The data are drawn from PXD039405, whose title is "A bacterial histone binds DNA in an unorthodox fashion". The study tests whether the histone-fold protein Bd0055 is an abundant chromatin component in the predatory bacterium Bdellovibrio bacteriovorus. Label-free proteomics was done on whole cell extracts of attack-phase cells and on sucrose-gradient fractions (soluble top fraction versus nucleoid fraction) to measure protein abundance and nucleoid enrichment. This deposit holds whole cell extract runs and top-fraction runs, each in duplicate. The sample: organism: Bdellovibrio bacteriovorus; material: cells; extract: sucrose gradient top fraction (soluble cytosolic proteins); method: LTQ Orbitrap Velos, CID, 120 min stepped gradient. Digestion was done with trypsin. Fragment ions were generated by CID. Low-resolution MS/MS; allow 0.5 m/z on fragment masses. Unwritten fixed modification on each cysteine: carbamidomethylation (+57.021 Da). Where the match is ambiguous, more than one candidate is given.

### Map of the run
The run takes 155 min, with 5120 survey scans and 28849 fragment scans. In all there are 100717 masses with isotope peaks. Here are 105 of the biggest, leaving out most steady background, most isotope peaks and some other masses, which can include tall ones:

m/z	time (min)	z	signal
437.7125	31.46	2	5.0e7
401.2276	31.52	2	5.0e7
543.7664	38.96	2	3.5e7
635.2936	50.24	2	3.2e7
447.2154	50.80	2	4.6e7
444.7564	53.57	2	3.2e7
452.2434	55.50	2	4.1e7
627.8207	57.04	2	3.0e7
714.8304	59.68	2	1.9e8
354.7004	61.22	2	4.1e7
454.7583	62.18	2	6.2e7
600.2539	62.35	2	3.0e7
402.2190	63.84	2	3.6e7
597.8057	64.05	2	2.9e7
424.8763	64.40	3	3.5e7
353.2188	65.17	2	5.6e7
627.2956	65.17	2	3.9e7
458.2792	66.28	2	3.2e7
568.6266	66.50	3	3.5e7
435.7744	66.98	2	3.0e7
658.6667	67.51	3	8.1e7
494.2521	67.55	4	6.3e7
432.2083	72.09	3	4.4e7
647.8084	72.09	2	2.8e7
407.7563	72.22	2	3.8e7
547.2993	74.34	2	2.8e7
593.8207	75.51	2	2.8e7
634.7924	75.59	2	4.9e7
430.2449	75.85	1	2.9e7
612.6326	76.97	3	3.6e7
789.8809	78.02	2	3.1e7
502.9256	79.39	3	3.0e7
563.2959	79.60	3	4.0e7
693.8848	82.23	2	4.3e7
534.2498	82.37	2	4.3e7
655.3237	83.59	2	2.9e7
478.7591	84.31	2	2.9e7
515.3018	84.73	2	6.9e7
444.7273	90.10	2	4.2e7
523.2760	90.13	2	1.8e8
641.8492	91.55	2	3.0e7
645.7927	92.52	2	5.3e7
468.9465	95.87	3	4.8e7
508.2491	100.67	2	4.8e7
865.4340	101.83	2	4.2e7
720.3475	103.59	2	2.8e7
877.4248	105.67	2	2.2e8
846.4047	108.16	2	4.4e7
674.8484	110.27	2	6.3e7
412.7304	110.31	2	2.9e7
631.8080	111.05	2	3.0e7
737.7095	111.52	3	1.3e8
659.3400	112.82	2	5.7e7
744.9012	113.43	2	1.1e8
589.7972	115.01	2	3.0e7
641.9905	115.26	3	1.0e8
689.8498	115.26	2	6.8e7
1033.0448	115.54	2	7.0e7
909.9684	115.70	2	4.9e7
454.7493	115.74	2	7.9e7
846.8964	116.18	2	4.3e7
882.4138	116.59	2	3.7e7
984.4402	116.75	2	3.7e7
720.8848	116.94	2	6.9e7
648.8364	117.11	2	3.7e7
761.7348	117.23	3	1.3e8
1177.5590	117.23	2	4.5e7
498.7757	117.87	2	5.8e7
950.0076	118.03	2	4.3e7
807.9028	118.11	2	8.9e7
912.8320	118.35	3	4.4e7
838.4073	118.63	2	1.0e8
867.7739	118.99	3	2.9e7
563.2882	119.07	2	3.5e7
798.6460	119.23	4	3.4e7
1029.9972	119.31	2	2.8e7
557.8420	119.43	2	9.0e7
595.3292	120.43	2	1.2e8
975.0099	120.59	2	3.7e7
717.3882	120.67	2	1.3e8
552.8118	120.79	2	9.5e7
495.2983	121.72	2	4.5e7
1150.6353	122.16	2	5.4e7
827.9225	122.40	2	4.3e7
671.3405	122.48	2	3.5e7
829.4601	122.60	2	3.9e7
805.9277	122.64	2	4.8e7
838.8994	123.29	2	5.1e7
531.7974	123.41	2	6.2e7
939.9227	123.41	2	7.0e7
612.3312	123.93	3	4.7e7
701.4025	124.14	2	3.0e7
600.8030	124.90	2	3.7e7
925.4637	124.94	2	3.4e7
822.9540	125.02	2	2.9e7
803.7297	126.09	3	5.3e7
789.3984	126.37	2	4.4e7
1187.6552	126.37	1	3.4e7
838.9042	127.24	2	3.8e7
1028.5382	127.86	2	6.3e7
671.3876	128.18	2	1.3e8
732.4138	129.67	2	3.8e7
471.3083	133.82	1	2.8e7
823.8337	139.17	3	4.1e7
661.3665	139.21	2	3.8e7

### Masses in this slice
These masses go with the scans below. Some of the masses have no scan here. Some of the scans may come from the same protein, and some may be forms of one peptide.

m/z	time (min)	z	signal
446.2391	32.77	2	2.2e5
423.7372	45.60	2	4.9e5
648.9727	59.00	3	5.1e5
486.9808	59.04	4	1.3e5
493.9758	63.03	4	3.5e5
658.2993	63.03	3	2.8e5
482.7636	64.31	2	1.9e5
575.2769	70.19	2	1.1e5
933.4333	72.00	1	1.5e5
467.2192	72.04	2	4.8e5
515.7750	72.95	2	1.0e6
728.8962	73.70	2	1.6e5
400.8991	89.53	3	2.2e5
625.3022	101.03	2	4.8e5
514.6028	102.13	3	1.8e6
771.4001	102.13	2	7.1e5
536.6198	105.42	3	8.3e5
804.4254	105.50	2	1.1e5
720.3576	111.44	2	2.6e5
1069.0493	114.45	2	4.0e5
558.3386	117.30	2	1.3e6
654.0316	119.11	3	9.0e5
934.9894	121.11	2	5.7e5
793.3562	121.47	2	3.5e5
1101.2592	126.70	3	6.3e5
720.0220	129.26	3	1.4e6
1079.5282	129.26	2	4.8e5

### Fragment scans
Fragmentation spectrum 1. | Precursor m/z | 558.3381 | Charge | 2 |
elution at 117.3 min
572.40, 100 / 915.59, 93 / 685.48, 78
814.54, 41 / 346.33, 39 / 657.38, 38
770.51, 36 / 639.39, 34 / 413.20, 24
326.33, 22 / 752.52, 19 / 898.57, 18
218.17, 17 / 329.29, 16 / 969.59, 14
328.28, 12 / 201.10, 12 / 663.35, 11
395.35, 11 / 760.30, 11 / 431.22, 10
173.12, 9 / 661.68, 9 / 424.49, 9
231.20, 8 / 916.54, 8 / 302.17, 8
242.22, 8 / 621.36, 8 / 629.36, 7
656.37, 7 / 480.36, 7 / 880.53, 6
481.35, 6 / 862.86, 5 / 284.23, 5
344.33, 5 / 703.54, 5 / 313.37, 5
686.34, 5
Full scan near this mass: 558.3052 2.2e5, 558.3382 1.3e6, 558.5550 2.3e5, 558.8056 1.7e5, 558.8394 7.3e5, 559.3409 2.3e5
Peak labels: 173.12 = a2, 201.10 = b2, 218.17 = y2, 284.23 = b3-H2O, 302.17 = b3, 328.28 = y3-H2O, 329.29 = y3-NH3, 346.33 = y3, 413.20 = b4-H2O, 431.22 = b4, 572.40 = y5, 629.36 = a6, 639.39 = b6-H2O, 657.38 = b6, 685.48 = y6, 686.34 = y6 isotope, 752.52 = b7-H2O, 770.51 = b7, 814.54 = y7, 880.53 = b8-H2O, 898.57 = b8, 915.59 = y8, 916.54 = y8 isotope, 969.59 = b9
Top candidate: SLTELLLQAK
P(correct): 99%

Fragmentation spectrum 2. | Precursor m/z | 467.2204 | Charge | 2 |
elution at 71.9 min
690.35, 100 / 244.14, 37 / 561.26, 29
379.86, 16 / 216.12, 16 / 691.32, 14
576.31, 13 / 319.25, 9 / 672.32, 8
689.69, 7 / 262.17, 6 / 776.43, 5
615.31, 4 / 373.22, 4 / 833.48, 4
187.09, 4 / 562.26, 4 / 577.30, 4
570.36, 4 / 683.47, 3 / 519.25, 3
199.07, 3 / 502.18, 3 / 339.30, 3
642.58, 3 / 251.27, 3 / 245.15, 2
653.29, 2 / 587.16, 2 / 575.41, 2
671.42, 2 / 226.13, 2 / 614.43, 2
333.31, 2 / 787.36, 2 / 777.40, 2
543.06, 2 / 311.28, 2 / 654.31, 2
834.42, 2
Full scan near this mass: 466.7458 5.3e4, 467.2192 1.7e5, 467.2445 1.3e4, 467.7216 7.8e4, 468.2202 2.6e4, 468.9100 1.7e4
Peak labels: 216.12 = a2, 226.13 = b2-H2O, 244.14 = b2, 262.17 = y2, 319.25 = y3, 373.22 = b3, 502.18 = b4, 561.26 = y5, 562.26 = y5 isotope, 615.31 = b5, 672.32 = b6, 690.35 = y6, 691.32 = y6 isotope, 787.36 = b7
Top candidate: GWEELGDK
P(correct): 99%

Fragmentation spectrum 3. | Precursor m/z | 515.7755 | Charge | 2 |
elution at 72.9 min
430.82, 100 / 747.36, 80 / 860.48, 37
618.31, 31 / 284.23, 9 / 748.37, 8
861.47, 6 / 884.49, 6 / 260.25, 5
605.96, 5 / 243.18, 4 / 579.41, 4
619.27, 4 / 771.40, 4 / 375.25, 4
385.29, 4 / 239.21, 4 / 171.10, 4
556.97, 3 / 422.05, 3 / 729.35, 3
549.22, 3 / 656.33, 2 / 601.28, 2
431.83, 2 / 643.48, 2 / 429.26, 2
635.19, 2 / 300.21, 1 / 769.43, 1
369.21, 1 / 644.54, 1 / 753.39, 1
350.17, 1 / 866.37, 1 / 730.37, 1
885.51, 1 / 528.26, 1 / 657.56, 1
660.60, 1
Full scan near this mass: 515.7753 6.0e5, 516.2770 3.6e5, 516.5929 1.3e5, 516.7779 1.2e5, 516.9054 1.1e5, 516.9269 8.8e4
Peak labels: 171.10 = b2, 260.25 = y2, 284.23 = b3, 375.25 = y3, 385.29 = a4, 430.82 = y7++, 528.26 = b5, 601.28 = y5-NH3, 618.31 = y5, 619.27 = y5 isotope, 656.33 = b6, 729.35 = y6-H2O, 747.36 = y6, 748.37 = y6 isotope, 753.39 = b7-H2O, 771.40 = b7, 860.48 = y7, 861.47 = y7 isotope, 884.49 = b8, 885.51 = b8 isotope
Top candidate: GLIEDQDLK
P(correct): 99%

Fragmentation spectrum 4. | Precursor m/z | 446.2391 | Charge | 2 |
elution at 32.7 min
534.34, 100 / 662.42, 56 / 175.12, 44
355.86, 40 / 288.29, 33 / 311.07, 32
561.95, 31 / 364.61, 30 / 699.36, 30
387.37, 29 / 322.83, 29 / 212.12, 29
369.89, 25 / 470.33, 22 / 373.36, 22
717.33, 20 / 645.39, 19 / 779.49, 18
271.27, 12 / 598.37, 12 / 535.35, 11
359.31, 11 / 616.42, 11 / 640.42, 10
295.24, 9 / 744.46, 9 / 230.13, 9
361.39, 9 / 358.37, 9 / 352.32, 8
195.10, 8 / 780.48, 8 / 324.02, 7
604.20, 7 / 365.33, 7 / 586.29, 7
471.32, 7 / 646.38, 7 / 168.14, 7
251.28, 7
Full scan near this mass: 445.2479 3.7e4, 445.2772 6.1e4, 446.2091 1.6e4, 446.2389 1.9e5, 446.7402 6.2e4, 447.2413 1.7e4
Peak labels: 175.12 = y1, 212.12 = b3-H2O, 230.13 = b3, 271.27 = y2-NH3, 288.29 = y2, 373.36 = y6-H2O++, 387.37 = y3, 534.34 = y4, 535.35 = y4 isotope, 586.29 = b6-H2O, 604.20 = b6, 645.39 = y5-NH3, 646.38 = y5-NH3 isotope, 662.42 = y5, 699.36 = b7-H2O, 717.33 = b7
Top candidate: AGTQM[+15.9949]VIR
P(correct): 99%

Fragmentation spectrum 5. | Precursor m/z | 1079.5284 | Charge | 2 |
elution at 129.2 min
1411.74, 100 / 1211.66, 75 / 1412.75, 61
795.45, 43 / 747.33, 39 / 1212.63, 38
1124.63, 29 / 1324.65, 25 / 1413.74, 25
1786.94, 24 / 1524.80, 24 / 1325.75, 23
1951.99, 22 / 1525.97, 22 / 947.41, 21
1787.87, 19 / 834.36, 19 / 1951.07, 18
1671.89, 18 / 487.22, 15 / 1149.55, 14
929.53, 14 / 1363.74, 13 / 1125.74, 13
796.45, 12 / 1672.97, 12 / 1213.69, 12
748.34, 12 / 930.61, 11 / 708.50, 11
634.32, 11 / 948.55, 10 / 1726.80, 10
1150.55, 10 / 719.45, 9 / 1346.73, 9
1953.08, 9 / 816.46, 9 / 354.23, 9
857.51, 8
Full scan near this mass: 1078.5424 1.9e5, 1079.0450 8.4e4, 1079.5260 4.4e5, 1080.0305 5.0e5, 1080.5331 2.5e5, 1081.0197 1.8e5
Peak labels: 354.23 = b3-H2O, 487.22 = b4, 634.32 = b5, 708.50 = y5, 719.45 = a6, 747.33 = b6, 748.34 = b6 isotope, 795.45 = y6, 796.45 = y6 isotope, 816.46 = b7-H2O, 834.36 = b7, 929.53 = b8-H2O, 947.41 = b8, 948.55 = b8 isotope, 1124.63 = y9, 1125.74 = y9 isotope, 1149.55 = b10, 1150.55 = b10 isotope, 1211.66 = y10, 1212.63 = y10 isotope, 1324.65 = y11, 1325.75 = y11 isotope, 1363.74 = b12, 1411.74 = y12, 1412.75 = y12 isotope, 1524.80 = y13, 1525.97 = y13 isotope, 1671.89 = y14, 1672.97 = y14 isotope, 1726.80 = b15, 1786.94 = y15, 1787.87 = y15 isotope
Top candidate: HAYDFISLSDTISYLEQR
P(correct): 99%

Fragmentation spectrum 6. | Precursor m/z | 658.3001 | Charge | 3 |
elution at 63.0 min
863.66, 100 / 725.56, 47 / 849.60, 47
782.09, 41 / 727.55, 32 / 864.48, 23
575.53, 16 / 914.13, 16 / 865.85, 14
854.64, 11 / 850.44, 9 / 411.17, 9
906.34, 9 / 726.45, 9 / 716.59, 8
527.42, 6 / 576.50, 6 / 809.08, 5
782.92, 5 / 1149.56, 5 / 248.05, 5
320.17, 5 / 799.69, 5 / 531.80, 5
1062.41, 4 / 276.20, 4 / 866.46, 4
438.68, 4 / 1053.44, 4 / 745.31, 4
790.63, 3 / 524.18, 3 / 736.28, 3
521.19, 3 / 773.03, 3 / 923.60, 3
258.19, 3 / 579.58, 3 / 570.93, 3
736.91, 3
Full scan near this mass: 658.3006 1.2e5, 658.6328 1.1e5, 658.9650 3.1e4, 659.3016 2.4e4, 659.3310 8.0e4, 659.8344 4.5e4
Peak labels: 248.05 = b2, 258.19 = y2-H2O, 276.20 = y2, 411.17 = b3, 438.68 = y7++, 524.18 = b4, 531.80 = y9++, 575.53 = y10++, 716.59 = y12-H2O++, 725.56 = y12++, 727.55 = b12-H2O++, 736.28 = b12++, 773.03 = y13-H2O++, 782.09 = y13++, 849.60 = b14++, 854.64 = y14-H2O++, 863.66 = y14++, 914.13 = b15++, 1062.41 = y9, 1149.56 = y10
Top candidate: SCYLYHSGEFARPEEK
P(correct): 99%

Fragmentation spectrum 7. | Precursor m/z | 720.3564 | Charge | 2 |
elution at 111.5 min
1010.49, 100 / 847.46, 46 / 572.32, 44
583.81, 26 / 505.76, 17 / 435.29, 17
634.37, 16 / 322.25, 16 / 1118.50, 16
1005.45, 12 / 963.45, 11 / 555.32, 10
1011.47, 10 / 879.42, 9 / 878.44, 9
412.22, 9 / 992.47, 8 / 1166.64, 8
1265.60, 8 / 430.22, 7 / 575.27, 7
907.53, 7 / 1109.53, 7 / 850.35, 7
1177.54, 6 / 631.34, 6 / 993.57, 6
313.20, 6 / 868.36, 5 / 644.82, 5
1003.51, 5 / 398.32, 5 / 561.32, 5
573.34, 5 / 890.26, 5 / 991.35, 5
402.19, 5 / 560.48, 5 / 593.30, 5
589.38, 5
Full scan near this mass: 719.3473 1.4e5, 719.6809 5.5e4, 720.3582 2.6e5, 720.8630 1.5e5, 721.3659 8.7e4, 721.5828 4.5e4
Peak labels: 313.20 = b4-H2O, 322.25 = y2, 402.19 = a5, 412.22 = b5-H2O, 430.22 = b5, 435.29 = y3, 505.76 = y7++, 555.32 = y4-NH3 or y8++, 572.32 = y4, 573.34 = y4 isotope, 575.27 = b6-H2O, 583.81 = y9++, 593.30 = b6, 634.37 = y10++, 847.46 = y6, 850.35 = b8-H2O, 868.36 = b8, 992.47 = y7-H2O, 1005.45 = b9, 1010.49 = y7, 1011.47 = y7 isotope, 1109.53 = y8, 1118.50 = b10, 1166.64 = y9, 1265.60 = b11
Top candidate: DGTGVYQFHIFR
P(correct): 99%

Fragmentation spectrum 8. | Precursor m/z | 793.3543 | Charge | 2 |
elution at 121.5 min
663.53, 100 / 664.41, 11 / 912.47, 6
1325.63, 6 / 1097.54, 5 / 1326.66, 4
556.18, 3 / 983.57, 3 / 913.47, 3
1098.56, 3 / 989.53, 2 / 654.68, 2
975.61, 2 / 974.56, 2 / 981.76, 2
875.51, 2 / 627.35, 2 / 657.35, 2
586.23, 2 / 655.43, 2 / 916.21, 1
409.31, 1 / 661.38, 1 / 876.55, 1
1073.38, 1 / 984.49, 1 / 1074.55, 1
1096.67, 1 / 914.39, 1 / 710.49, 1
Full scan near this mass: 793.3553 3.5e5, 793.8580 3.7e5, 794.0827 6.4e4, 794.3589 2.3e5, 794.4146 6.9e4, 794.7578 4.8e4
Peak labels: 556.18 = y4, 586.23 = b5-NH3, 627.35 = y5, 663.53 = y12++, 912.47 = y8, 913.47 = y8 isotope, 983.57 = y9, 984.49 = y9 isotope, 1097.54 = y10, 1098.56 = y10 isotope, 1325.63 = y12, 1326.66 = y12 isotope
Top candidate: MEPMNAGDLAFFDK
P(correct): 70%
Other contenders: MEPMNAGDIAFFDK, 30%
The sequence fits with Ile and with Leu.

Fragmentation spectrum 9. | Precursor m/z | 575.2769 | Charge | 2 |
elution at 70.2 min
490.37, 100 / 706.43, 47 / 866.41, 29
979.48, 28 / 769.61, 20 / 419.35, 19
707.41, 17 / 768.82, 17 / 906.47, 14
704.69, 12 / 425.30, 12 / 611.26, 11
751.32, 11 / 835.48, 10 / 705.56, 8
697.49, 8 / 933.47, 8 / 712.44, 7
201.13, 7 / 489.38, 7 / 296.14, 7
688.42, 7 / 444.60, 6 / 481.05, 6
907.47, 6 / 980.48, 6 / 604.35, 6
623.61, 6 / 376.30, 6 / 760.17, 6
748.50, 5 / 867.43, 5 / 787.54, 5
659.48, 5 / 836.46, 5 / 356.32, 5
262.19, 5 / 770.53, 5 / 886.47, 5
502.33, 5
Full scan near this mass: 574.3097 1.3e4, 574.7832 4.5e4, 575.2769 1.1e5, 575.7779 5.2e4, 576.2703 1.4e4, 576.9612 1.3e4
Peak labels: 376.30 = y4, 489.38 = y5, 490.37 = y9++, 604.35 = y6, 751.32 = y7, 866.41 = y8, 867.43 = y8 isotope, 979.48 = y9, 980.48 = y9 isotope
Top candidate: AVLDM[+15.9949]DLDGGK
P(correct): 99%

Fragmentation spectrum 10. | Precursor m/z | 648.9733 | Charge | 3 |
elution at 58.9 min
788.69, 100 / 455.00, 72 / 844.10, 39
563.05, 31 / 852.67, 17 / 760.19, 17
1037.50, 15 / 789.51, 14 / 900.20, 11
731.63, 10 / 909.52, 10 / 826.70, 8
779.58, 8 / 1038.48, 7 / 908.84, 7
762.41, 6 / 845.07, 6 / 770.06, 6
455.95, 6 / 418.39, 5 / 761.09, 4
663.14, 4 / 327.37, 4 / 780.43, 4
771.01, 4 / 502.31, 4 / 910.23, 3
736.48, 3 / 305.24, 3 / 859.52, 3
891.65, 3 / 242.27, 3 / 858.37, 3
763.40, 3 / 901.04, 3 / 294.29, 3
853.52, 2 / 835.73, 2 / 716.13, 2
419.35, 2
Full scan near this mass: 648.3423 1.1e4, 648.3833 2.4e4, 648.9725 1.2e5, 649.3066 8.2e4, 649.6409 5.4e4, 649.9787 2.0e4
Peak labels: 242.27 = b3, 294.29 = y2, 455.00 = y7++, 563.05 = b12++, 663.14 = y11++, 731.63 = y12++, 736.48 = b8, 760.19 = y13++, 770.06 = b15++, 788.69 = y14++, 852.67 = y15++, 900.20 = b17++ or y16-H2O++, 908.84 = y16++, 1037.50 = b11, 1038.48 = b11 isotope
Top candidate: GALQGGHDEGDSREELFK
P(correct): 99%

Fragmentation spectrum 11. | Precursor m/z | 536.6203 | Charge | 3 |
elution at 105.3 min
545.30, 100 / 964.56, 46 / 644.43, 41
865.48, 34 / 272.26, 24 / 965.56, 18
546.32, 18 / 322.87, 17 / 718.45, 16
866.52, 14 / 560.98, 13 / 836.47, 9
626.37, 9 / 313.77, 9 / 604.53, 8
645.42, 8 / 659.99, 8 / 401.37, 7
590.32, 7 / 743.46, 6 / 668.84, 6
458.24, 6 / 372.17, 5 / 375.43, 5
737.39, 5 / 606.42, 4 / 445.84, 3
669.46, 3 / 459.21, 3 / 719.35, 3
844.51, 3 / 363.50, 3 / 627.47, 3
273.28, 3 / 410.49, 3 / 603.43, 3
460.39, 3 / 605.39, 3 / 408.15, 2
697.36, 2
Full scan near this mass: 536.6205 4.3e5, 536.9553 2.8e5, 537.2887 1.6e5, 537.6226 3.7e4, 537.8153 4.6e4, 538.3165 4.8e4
Peak labels: 272.26 = y2, 322.87 = y6++, 372.17 = y7++, 401.37 = y3, 445.84 = y8++, 458.24 = b4, 545.30 = y5, 546.32 = y5 isotope, 560.98 = b10++, 604.53 = b11++, 626.37 = y6-H2O, 627.47 = y6-H2O isotope, 644.43 = y6, 645.42 = y6 isotope, 659.99 = b12-H2O++, 668.84 = b12++, 718.45 = b6, 719.35 = b6 isotope, 743.46 = y7, 865.48 = b7, 866.52 = b7 isotope, 964.56 = b8, 965.56 = b8 isotope
Top candidate: KAEEFLFVVGSEPR
P(correct): 99%

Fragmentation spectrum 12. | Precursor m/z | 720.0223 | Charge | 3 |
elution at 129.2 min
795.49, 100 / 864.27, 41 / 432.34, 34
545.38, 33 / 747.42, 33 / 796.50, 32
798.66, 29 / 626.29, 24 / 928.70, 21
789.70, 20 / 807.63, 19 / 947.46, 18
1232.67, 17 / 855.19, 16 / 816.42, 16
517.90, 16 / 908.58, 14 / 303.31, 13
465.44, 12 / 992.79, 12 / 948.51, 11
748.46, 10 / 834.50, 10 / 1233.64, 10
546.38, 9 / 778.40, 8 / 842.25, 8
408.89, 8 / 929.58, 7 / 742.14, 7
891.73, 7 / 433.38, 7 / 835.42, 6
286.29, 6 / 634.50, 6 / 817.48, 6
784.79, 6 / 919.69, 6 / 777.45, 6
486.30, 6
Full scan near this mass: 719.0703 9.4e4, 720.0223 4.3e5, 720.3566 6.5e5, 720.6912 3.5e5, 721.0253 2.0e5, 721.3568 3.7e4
Same neutral mass as scan 5, at another charge and at about the same time. Shared peaks include scan 5's b5, b6, b7, b8 and y6.
Peak labels: 286.29 = y2-NH3, 303.31 = y2, 432.34 = y3, 433.38 = y3 isotope, 517.90 = b9++, 545.38 = y4, 546.38 = y4 isotope, 634.50 = b5, 747.42 = b6, 748.46 = b6 isotope, 777.45 = y6-H2O, 778.40 = y6-NH3, 795.49 = y6, 796.50 = y6 isotope, 798.66 = b14-H2O++, 807.63 = b14++, 816.42 = b7-H2O, 817.48 = b7-H2O isotope, 834.50 = b7, 835.42 = b7 isotope, 855.19 = b15-H2O++, 864.27 = b15++, 908.58 = y7, 928.70 = b16++, 947.46 = b8, 948.51 = b8 isotope, 992.79 = b17++, 1232.67 = b11-H2O, 1233.64 = b11-H2O isotope
Top candidate: HAYDFISLSDTISYLEQR
P(correct): 99%

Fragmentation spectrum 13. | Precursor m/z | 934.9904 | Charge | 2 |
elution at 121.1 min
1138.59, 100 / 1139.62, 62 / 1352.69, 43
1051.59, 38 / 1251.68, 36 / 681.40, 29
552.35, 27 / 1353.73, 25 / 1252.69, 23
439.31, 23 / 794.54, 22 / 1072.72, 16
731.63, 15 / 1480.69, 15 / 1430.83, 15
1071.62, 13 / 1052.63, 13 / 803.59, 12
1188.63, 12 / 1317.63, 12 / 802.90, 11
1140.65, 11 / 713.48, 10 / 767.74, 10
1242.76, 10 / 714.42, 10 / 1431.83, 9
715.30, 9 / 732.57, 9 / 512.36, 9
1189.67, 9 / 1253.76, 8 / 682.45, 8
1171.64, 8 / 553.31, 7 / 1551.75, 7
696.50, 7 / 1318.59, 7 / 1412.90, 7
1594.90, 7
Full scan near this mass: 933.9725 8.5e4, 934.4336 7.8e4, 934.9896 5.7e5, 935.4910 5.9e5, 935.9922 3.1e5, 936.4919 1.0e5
Peak labels: 439.31 = y3, 552.35 = y4, 553.31 = y4 isotope, 681.40 = y5, 682.45 = y5 isotope, 713.48 = b7-H2O, 794.54 = y6, 1051.59 = y8, 1052.63 = y8 isotope, 1138.59 = y9, 1139.62 = y9 isotope, 1171.64 = b11-NH3, 1188.63 = b11, 1189.67 = b11 isotope, 1251.68 = y10, 1252.69 = y10 isotope, 1317.63 = b12, 1318.59 = b12 isotope, 1352.69 = y11, 1353.73 = y11 isotope, 1412.90 = b13-H2O, 1430.83 = b13, 1431.83 = b13 isotope, 1480.69 = y12, 1551.75 = y13
Top candidate: VFAAQTLSEQIELYEK
P(correct): 99%

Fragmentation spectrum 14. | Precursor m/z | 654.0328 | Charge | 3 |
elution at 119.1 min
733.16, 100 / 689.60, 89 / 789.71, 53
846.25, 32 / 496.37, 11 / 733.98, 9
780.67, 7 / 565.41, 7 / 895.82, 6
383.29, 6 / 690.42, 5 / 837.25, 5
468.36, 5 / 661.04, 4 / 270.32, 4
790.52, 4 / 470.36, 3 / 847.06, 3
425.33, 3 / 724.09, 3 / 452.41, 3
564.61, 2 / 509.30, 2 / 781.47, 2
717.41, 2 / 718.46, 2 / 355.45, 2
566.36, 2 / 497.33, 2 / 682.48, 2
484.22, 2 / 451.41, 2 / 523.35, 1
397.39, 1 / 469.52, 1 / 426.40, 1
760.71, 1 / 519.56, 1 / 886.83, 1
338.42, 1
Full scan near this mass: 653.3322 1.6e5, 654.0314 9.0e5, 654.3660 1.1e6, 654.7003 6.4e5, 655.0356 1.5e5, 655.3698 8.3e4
Peak labels: 270.32 = b3, 383.29 = b4, 425.33 = y3, 426.40 = y3 isotope, 468.36 = a5, 496.37 = y4 or b5, 565.41 = b6-H2O, 566.36 = b6-H2O isotope, 661.04 = y12++, 689.60 = y13++, 733.16 = y14++ or b15++, 789.71 = y15++, 846.25 = y16++
Top candidate: GLVLLSGPGEAGQVWALHR
P(correct): 99%

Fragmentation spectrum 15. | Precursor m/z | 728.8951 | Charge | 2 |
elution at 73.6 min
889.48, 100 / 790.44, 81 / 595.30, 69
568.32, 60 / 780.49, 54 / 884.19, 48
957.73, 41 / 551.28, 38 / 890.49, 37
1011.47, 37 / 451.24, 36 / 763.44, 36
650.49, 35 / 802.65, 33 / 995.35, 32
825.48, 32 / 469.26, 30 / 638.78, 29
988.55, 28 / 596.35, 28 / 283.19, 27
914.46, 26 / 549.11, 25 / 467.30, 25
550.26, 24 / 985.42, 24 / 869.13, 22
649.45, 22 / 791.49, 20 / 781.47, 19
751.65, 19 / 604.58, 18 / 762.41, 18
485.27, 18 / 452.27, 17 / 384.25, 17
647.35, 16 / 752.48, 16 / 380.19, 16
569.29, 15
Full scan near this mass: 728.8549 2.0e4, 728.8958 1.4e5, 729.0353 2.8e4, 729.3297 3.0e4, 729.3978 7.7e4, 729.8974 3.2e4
Peak labels: 451.24 = b5-H2O, 469.26 = b5, 551.28 = b6-NH3, 568.32 = b6, 569.29 = b6 isotope, 595.30 = y11++, 649.45 = b7-H2O, 762.41 = b8-H2O, 763.44 = b8-NH3, 780.49 = b8, 781.47 = b8 isotope, 790.44 = y7, 791.49 = y7 isotope, 889.48 = y8, 890.49 = y8 isotope, 988.55 = y9
Top candidate: VPANSVVIPGTQM[+15.9949]K
P(correct): 90%

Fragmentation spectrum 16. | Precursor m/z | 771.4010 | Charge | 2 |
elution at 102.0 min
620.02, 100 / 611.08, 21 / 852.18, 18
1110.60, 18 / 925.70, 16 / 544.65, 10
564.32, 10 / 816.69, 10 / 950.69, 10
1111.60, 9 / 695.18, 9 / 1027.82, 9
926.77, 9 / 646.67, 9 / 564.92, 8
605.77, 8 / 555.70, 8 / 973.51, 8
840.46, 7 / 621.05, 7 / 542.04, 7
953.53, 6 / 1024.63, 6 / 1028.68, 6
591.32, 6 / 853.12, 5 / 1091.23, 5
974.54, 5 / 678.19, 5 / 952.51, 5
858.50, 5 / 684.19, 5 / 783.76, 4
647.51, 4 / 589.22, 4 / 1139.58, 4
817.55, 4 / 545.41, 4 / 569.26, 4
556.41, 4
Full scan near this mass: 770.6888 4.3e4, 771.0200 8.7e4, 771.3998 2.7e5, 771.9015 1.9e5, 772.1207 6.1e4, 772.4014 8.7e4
Peak labels: 569.26 = y5, 589.22 = b6, 620.02 = b11++, 858.50 = b8, 953.53 = y8, 973.51 = b9, 974.54 = b9 isotope, 1024.63 = y9, 1110.60 = b10, 1111.60 = b10 isotope, 1139.58 = y10
Top candidate: TSLTDALRDHQVSV
P(correct): 99%

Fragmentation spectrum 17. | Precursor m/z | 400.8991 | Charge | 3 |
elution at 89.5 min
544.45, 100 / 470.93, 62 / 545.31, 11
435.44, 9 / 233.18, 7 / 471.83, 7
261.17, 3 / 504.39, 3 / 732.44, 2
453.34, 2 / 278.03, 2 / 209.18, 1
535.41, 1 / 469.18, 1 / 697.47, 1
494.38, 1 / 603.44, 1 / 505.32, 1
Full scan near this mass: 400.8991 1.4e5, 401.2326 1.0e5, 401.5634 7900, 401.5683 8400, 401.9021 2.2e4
Peak labels: 233.18 = a2, 435.44 = y7++, 470.93 = y8++, 504.39 = y4, 505.32 = y4 isotope, 544.45 = y9++, 603.44 = y5, 697.47 = b6, 732.44 = y6
Top candidate: IFAHEVLLMK
P(correct): 99%

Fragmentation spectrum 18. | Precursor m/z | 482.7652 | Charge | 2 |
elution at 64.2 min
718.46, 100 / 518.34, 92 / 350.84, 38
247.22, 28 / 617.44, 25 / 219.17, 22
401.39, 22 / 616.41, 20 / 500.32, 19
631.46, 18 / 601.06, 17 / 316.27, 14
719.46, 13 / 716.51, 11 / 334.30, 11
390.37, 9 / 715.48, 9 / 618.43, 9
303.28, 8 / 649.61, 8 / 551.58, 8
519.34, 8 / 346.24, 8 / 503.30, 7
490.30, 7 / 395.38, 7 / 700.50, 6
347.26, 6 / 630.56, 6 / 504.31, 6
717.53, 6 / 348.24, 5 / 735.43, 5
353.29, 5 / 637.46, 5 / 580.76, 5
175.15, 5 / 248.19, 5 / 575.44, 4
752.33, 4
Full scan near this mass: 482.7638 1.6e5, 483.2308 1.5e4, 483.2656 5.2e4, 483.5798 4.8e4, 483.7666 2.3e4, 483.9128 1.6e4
Peak labels: 175.15 = y1, 219.17 = a2, 247.22 = b2, 303.28 = y3, 316.27 = b3-H2O, 334.30 = b3, 350.84 = y8-H2O++, 390.37 = y4, 500.32 = b5-H2O or y6-H2O, 518.34 = y6, 519.34 = y6 isotope, 575.44 = b6, 631.46 = y7, 700.50 = y8-H2O, 718.46 = y8, 719.46 = b8
Top candidate: VFSIAGSGAR
P(correct): 99%

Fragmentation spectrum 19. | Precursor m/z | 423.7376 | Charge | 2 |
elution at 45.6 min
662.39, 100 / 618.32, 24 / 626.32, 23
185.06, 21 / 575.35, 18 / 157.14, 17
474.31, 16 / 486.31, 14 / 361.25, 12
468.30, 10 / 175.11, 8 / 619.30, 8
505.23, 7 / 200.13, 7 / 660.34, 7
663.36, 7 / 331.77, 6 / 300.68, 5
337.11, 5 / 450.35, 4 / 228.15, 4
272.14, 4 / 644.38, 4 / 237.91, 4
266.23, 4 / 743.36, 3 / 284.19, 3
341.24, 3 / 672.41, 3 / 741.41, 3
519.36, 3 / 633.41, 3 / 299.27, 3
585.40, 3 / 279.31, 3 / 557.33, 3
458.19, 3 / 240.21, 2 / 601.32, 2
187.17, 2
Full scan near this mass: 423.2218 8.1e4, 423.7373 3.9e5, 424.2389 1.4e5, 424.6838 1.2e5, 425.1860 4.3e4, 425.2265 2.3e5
Peak labels: 157.14 = a2 or y1-H2O, 175.11 = y1, 185.06 = b2, 272.14 = b3, 331.77 = y6++, 361.25 = y3, 468.30 = b5-H2O, 474.31 = y4, 486.31 = b5, 557.33 = y5-H2O, 575.35 = y5, 662.39 = y6, 663.36 = y6 isotope, 672.41 = b7
Top candidate: ALSTLGER
P(correct): 99%

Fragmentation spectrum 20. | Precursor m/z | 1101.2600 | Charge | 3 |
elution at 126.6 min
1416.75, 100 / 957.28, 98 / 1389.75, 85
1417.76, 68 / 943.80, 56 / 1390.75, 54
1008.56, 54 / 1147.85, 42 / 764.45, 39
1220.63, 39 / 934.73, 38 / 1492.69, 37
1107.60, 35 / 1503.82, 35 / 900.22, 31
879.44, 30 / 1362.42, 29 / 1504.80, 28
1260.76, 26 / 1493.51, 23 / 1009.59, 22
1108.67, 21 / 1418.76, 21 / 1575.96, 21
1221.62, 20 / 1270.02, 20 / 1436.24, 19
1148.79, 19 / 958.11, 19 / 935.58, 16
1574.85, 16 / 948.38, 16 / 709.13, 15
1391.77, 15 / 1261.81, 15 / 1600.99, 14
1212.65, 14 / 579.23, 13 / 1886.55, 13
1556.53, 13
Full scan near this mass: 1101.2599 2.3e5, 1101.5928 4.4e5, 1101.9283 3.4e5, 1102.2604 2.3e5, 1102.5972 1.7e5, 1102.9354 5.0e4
Peak labels: 579.23 = y5, 709.13 = y13++, 764.45 = y7 or b8, 879.44 = y8, 900.22 = b19++, 934.73 = b20-H2O++ or b10, 943.80 = b20++, 957.28 = y18++, 1008.56 = y9, 1009.59 = y9 isotope, 1107.60 = y10, 1108.67 = y10 isotope, 1147.85 = b24++, 1212.65 = b25++, 1220.63 = y11, 1221.62 = y11 isotope, 1260.76 = b14, 1261.81 = b14 isotope, 1270.02 = y25++ or b26++, 1362.42 = b28++, 1389.75 = b15, 1390.75 = b15 isotope, 1416.75 = y13, 1417.76 = y13 isotope, 1436.24 = b29++, 1492.69 = b30++, 1503.82 = y14, 1504.80 = y14 isotope, 1574.85 = y15
Top candidate: NVHLSGGVGIGGVLEPIQASPVIVEDNAFIGSR
P(correct): 99%

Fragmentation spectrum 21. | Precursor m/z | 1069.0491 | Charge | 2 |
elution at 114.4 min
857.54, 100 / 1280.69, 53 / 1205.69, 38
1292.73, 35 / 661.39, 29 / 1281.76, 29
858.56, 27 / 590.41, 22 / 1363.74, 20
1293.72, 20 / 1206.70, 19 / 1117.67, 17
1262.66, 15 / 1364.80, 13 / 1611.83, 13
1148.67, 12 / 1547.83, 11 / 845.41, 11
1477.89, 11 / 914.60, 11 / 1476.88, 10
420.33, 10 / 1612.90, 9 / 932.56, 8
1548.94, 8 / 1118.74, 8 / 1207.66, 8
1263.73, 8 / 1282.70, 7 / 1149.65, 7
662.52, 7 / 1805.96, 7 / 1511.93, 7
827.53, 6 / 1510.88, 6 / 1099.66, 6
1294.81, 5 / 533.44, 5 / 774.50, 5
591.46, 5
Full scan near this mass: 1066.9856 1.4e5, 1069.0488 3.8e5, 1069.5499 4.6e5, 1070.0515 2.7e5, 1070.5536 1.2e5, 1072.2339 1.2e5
Peak labels: 420.33 = y4, 533.44 = y5, 590.41 = y6, 591.46 = y6 isotope, 661.39 = y7, 662.52 = y7 isotope, 774.50 = b7, 827.53 = b8-H2O, 845.41 = b8, 857.54 = y9, 858.56 = y9 isotope, 914.60 = b9-H2O, 932.56 = b9, 1099.66 = b11-H2O, 1117.67 = b11, 1118.74 = b11 isotope, 1148.67 = y11, 1149.65 = y11 isotope, 1205.69 = y12, 1206.70 = y12 isotope, 1262.66 = b12-H2O, 1280.69 = b12, 1281.76 = b12 isotope, 1292.73 = y13, 1293.72 = y13 isotope, 1363.74 = y14, 1364.80 = y14 isotope, 1476.88 = b14, 1477.89 = b14 isotope, 1510.88 = y15, 1511.93 = y15 isotope, 1547.83 = b15, 1548.94 = b15 isotope, 1611.83 = y16, 1612.90 = y16 isotope, 1805.96 = y18-H2O
Top candidate: LAEVLTM[+15.9949]ASGQYPVAGLSGEK
P(correct): 99%

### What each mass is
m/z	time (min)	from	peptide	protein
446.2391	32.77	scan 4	AGTQM[+15.9949]VIR	Putative transferase (Q6MIJ9)
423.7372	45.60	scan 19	ALSTLGER	pilT
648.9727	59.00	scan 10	GALQGGHDEGDSREELFK	Putative transferase (Q6MIJ9)
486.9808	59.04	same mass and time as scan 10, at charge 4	GALQGGHDEGDSREELFK	Putative transferase (Q6MIJ9)
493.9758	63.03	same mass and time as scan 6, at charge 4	SCYLYHSGEFARPEEK	pilT
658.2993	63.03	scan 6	SCYLYHSGEFARPEEK	pilT
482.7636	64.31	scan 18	VFSIAGSGAR	Putative transferase (Q6MIJ9)
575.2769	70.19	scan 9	AVLDM[+15.9949]DLDGGK	pilT
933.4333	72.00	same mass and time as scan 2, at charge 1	GWEELGDK	Putative transferase (Q6MIJ9)
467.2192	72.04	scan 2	GWEELGDK	Putative transferase (Q6MIJ9)
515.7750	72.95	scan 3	GLIEDQDLK	pilT
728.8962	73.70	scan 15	VPANSVVIPGTQM[+15.9949]K	dapD
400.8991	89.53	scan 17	IFAHEVLLMK	pilT
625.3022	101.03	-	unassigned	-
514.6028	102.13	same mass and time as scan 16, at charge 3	TSLTDALRDHQVSV	dapD
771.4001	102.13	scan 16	TSLTDALRDHQVSV	dapD
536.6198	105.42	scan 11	KAEEFLFVVGSEPR	pilT
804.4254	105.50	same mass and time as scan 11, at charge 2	KAEEFLFVVGSEPR	pilT
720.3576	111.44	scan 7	DGTGVYQFHIFR	Putative transferase (Q6MIJ9)
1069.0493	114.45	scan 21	LAEVLTM[+15.9949]ASGQYPVAGLSGEK	pilT
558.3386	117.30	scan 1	SLTELLLQAK	pilT
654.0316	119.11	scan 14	GLVLLSGPGEAGQVWALHR	pilT
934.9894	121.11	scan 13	VFAAQTLSEQIELYEK	Putative transferase (Q6MIJ9)
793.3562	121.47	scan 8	MEPMNAGDLAFFDK (I or L uncertain)	dapD
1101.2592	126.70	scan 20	NVHLSGGVGIGGVLEPIQASPVIVEDNAFIGSR	dapD
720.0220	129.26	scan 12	HAYDFISLSDTISYLEQR	Putative transferase (Q6MIJ9)
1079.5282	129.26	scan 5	HAYDFISLSDTISYLEQR	Putative transferase (Q6MIJ9)

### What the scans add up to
- Scans 1, 3, 6, 9, 11, 14, 17, 19 and 21: 9 peptides of PilT twitching motility protein PilT (pilT, Q6MMW3). These scans cover residues 2-11, 14-27, 93-103, 121-139, 168-183, 233-240, 249-279 and 284-292 of its 347 residues.
- Scans 2, 4, 5, 7, 10, 12, 13 and 18: 7 peptides of Putative transferase (Bd3156, Q6MIJ9). These scans cover residues 32-41, 89-106, 158-173, 285-302, 317-324, 337-344 and 352-363 of its 367 residues.
- Scans 8, 15, 16 and 20: 4 peptides of DapD protein (dapD, Q6MM68). These scans cover residues 70-83, 147-179, 221-234 and 260-273 of its 273 residues.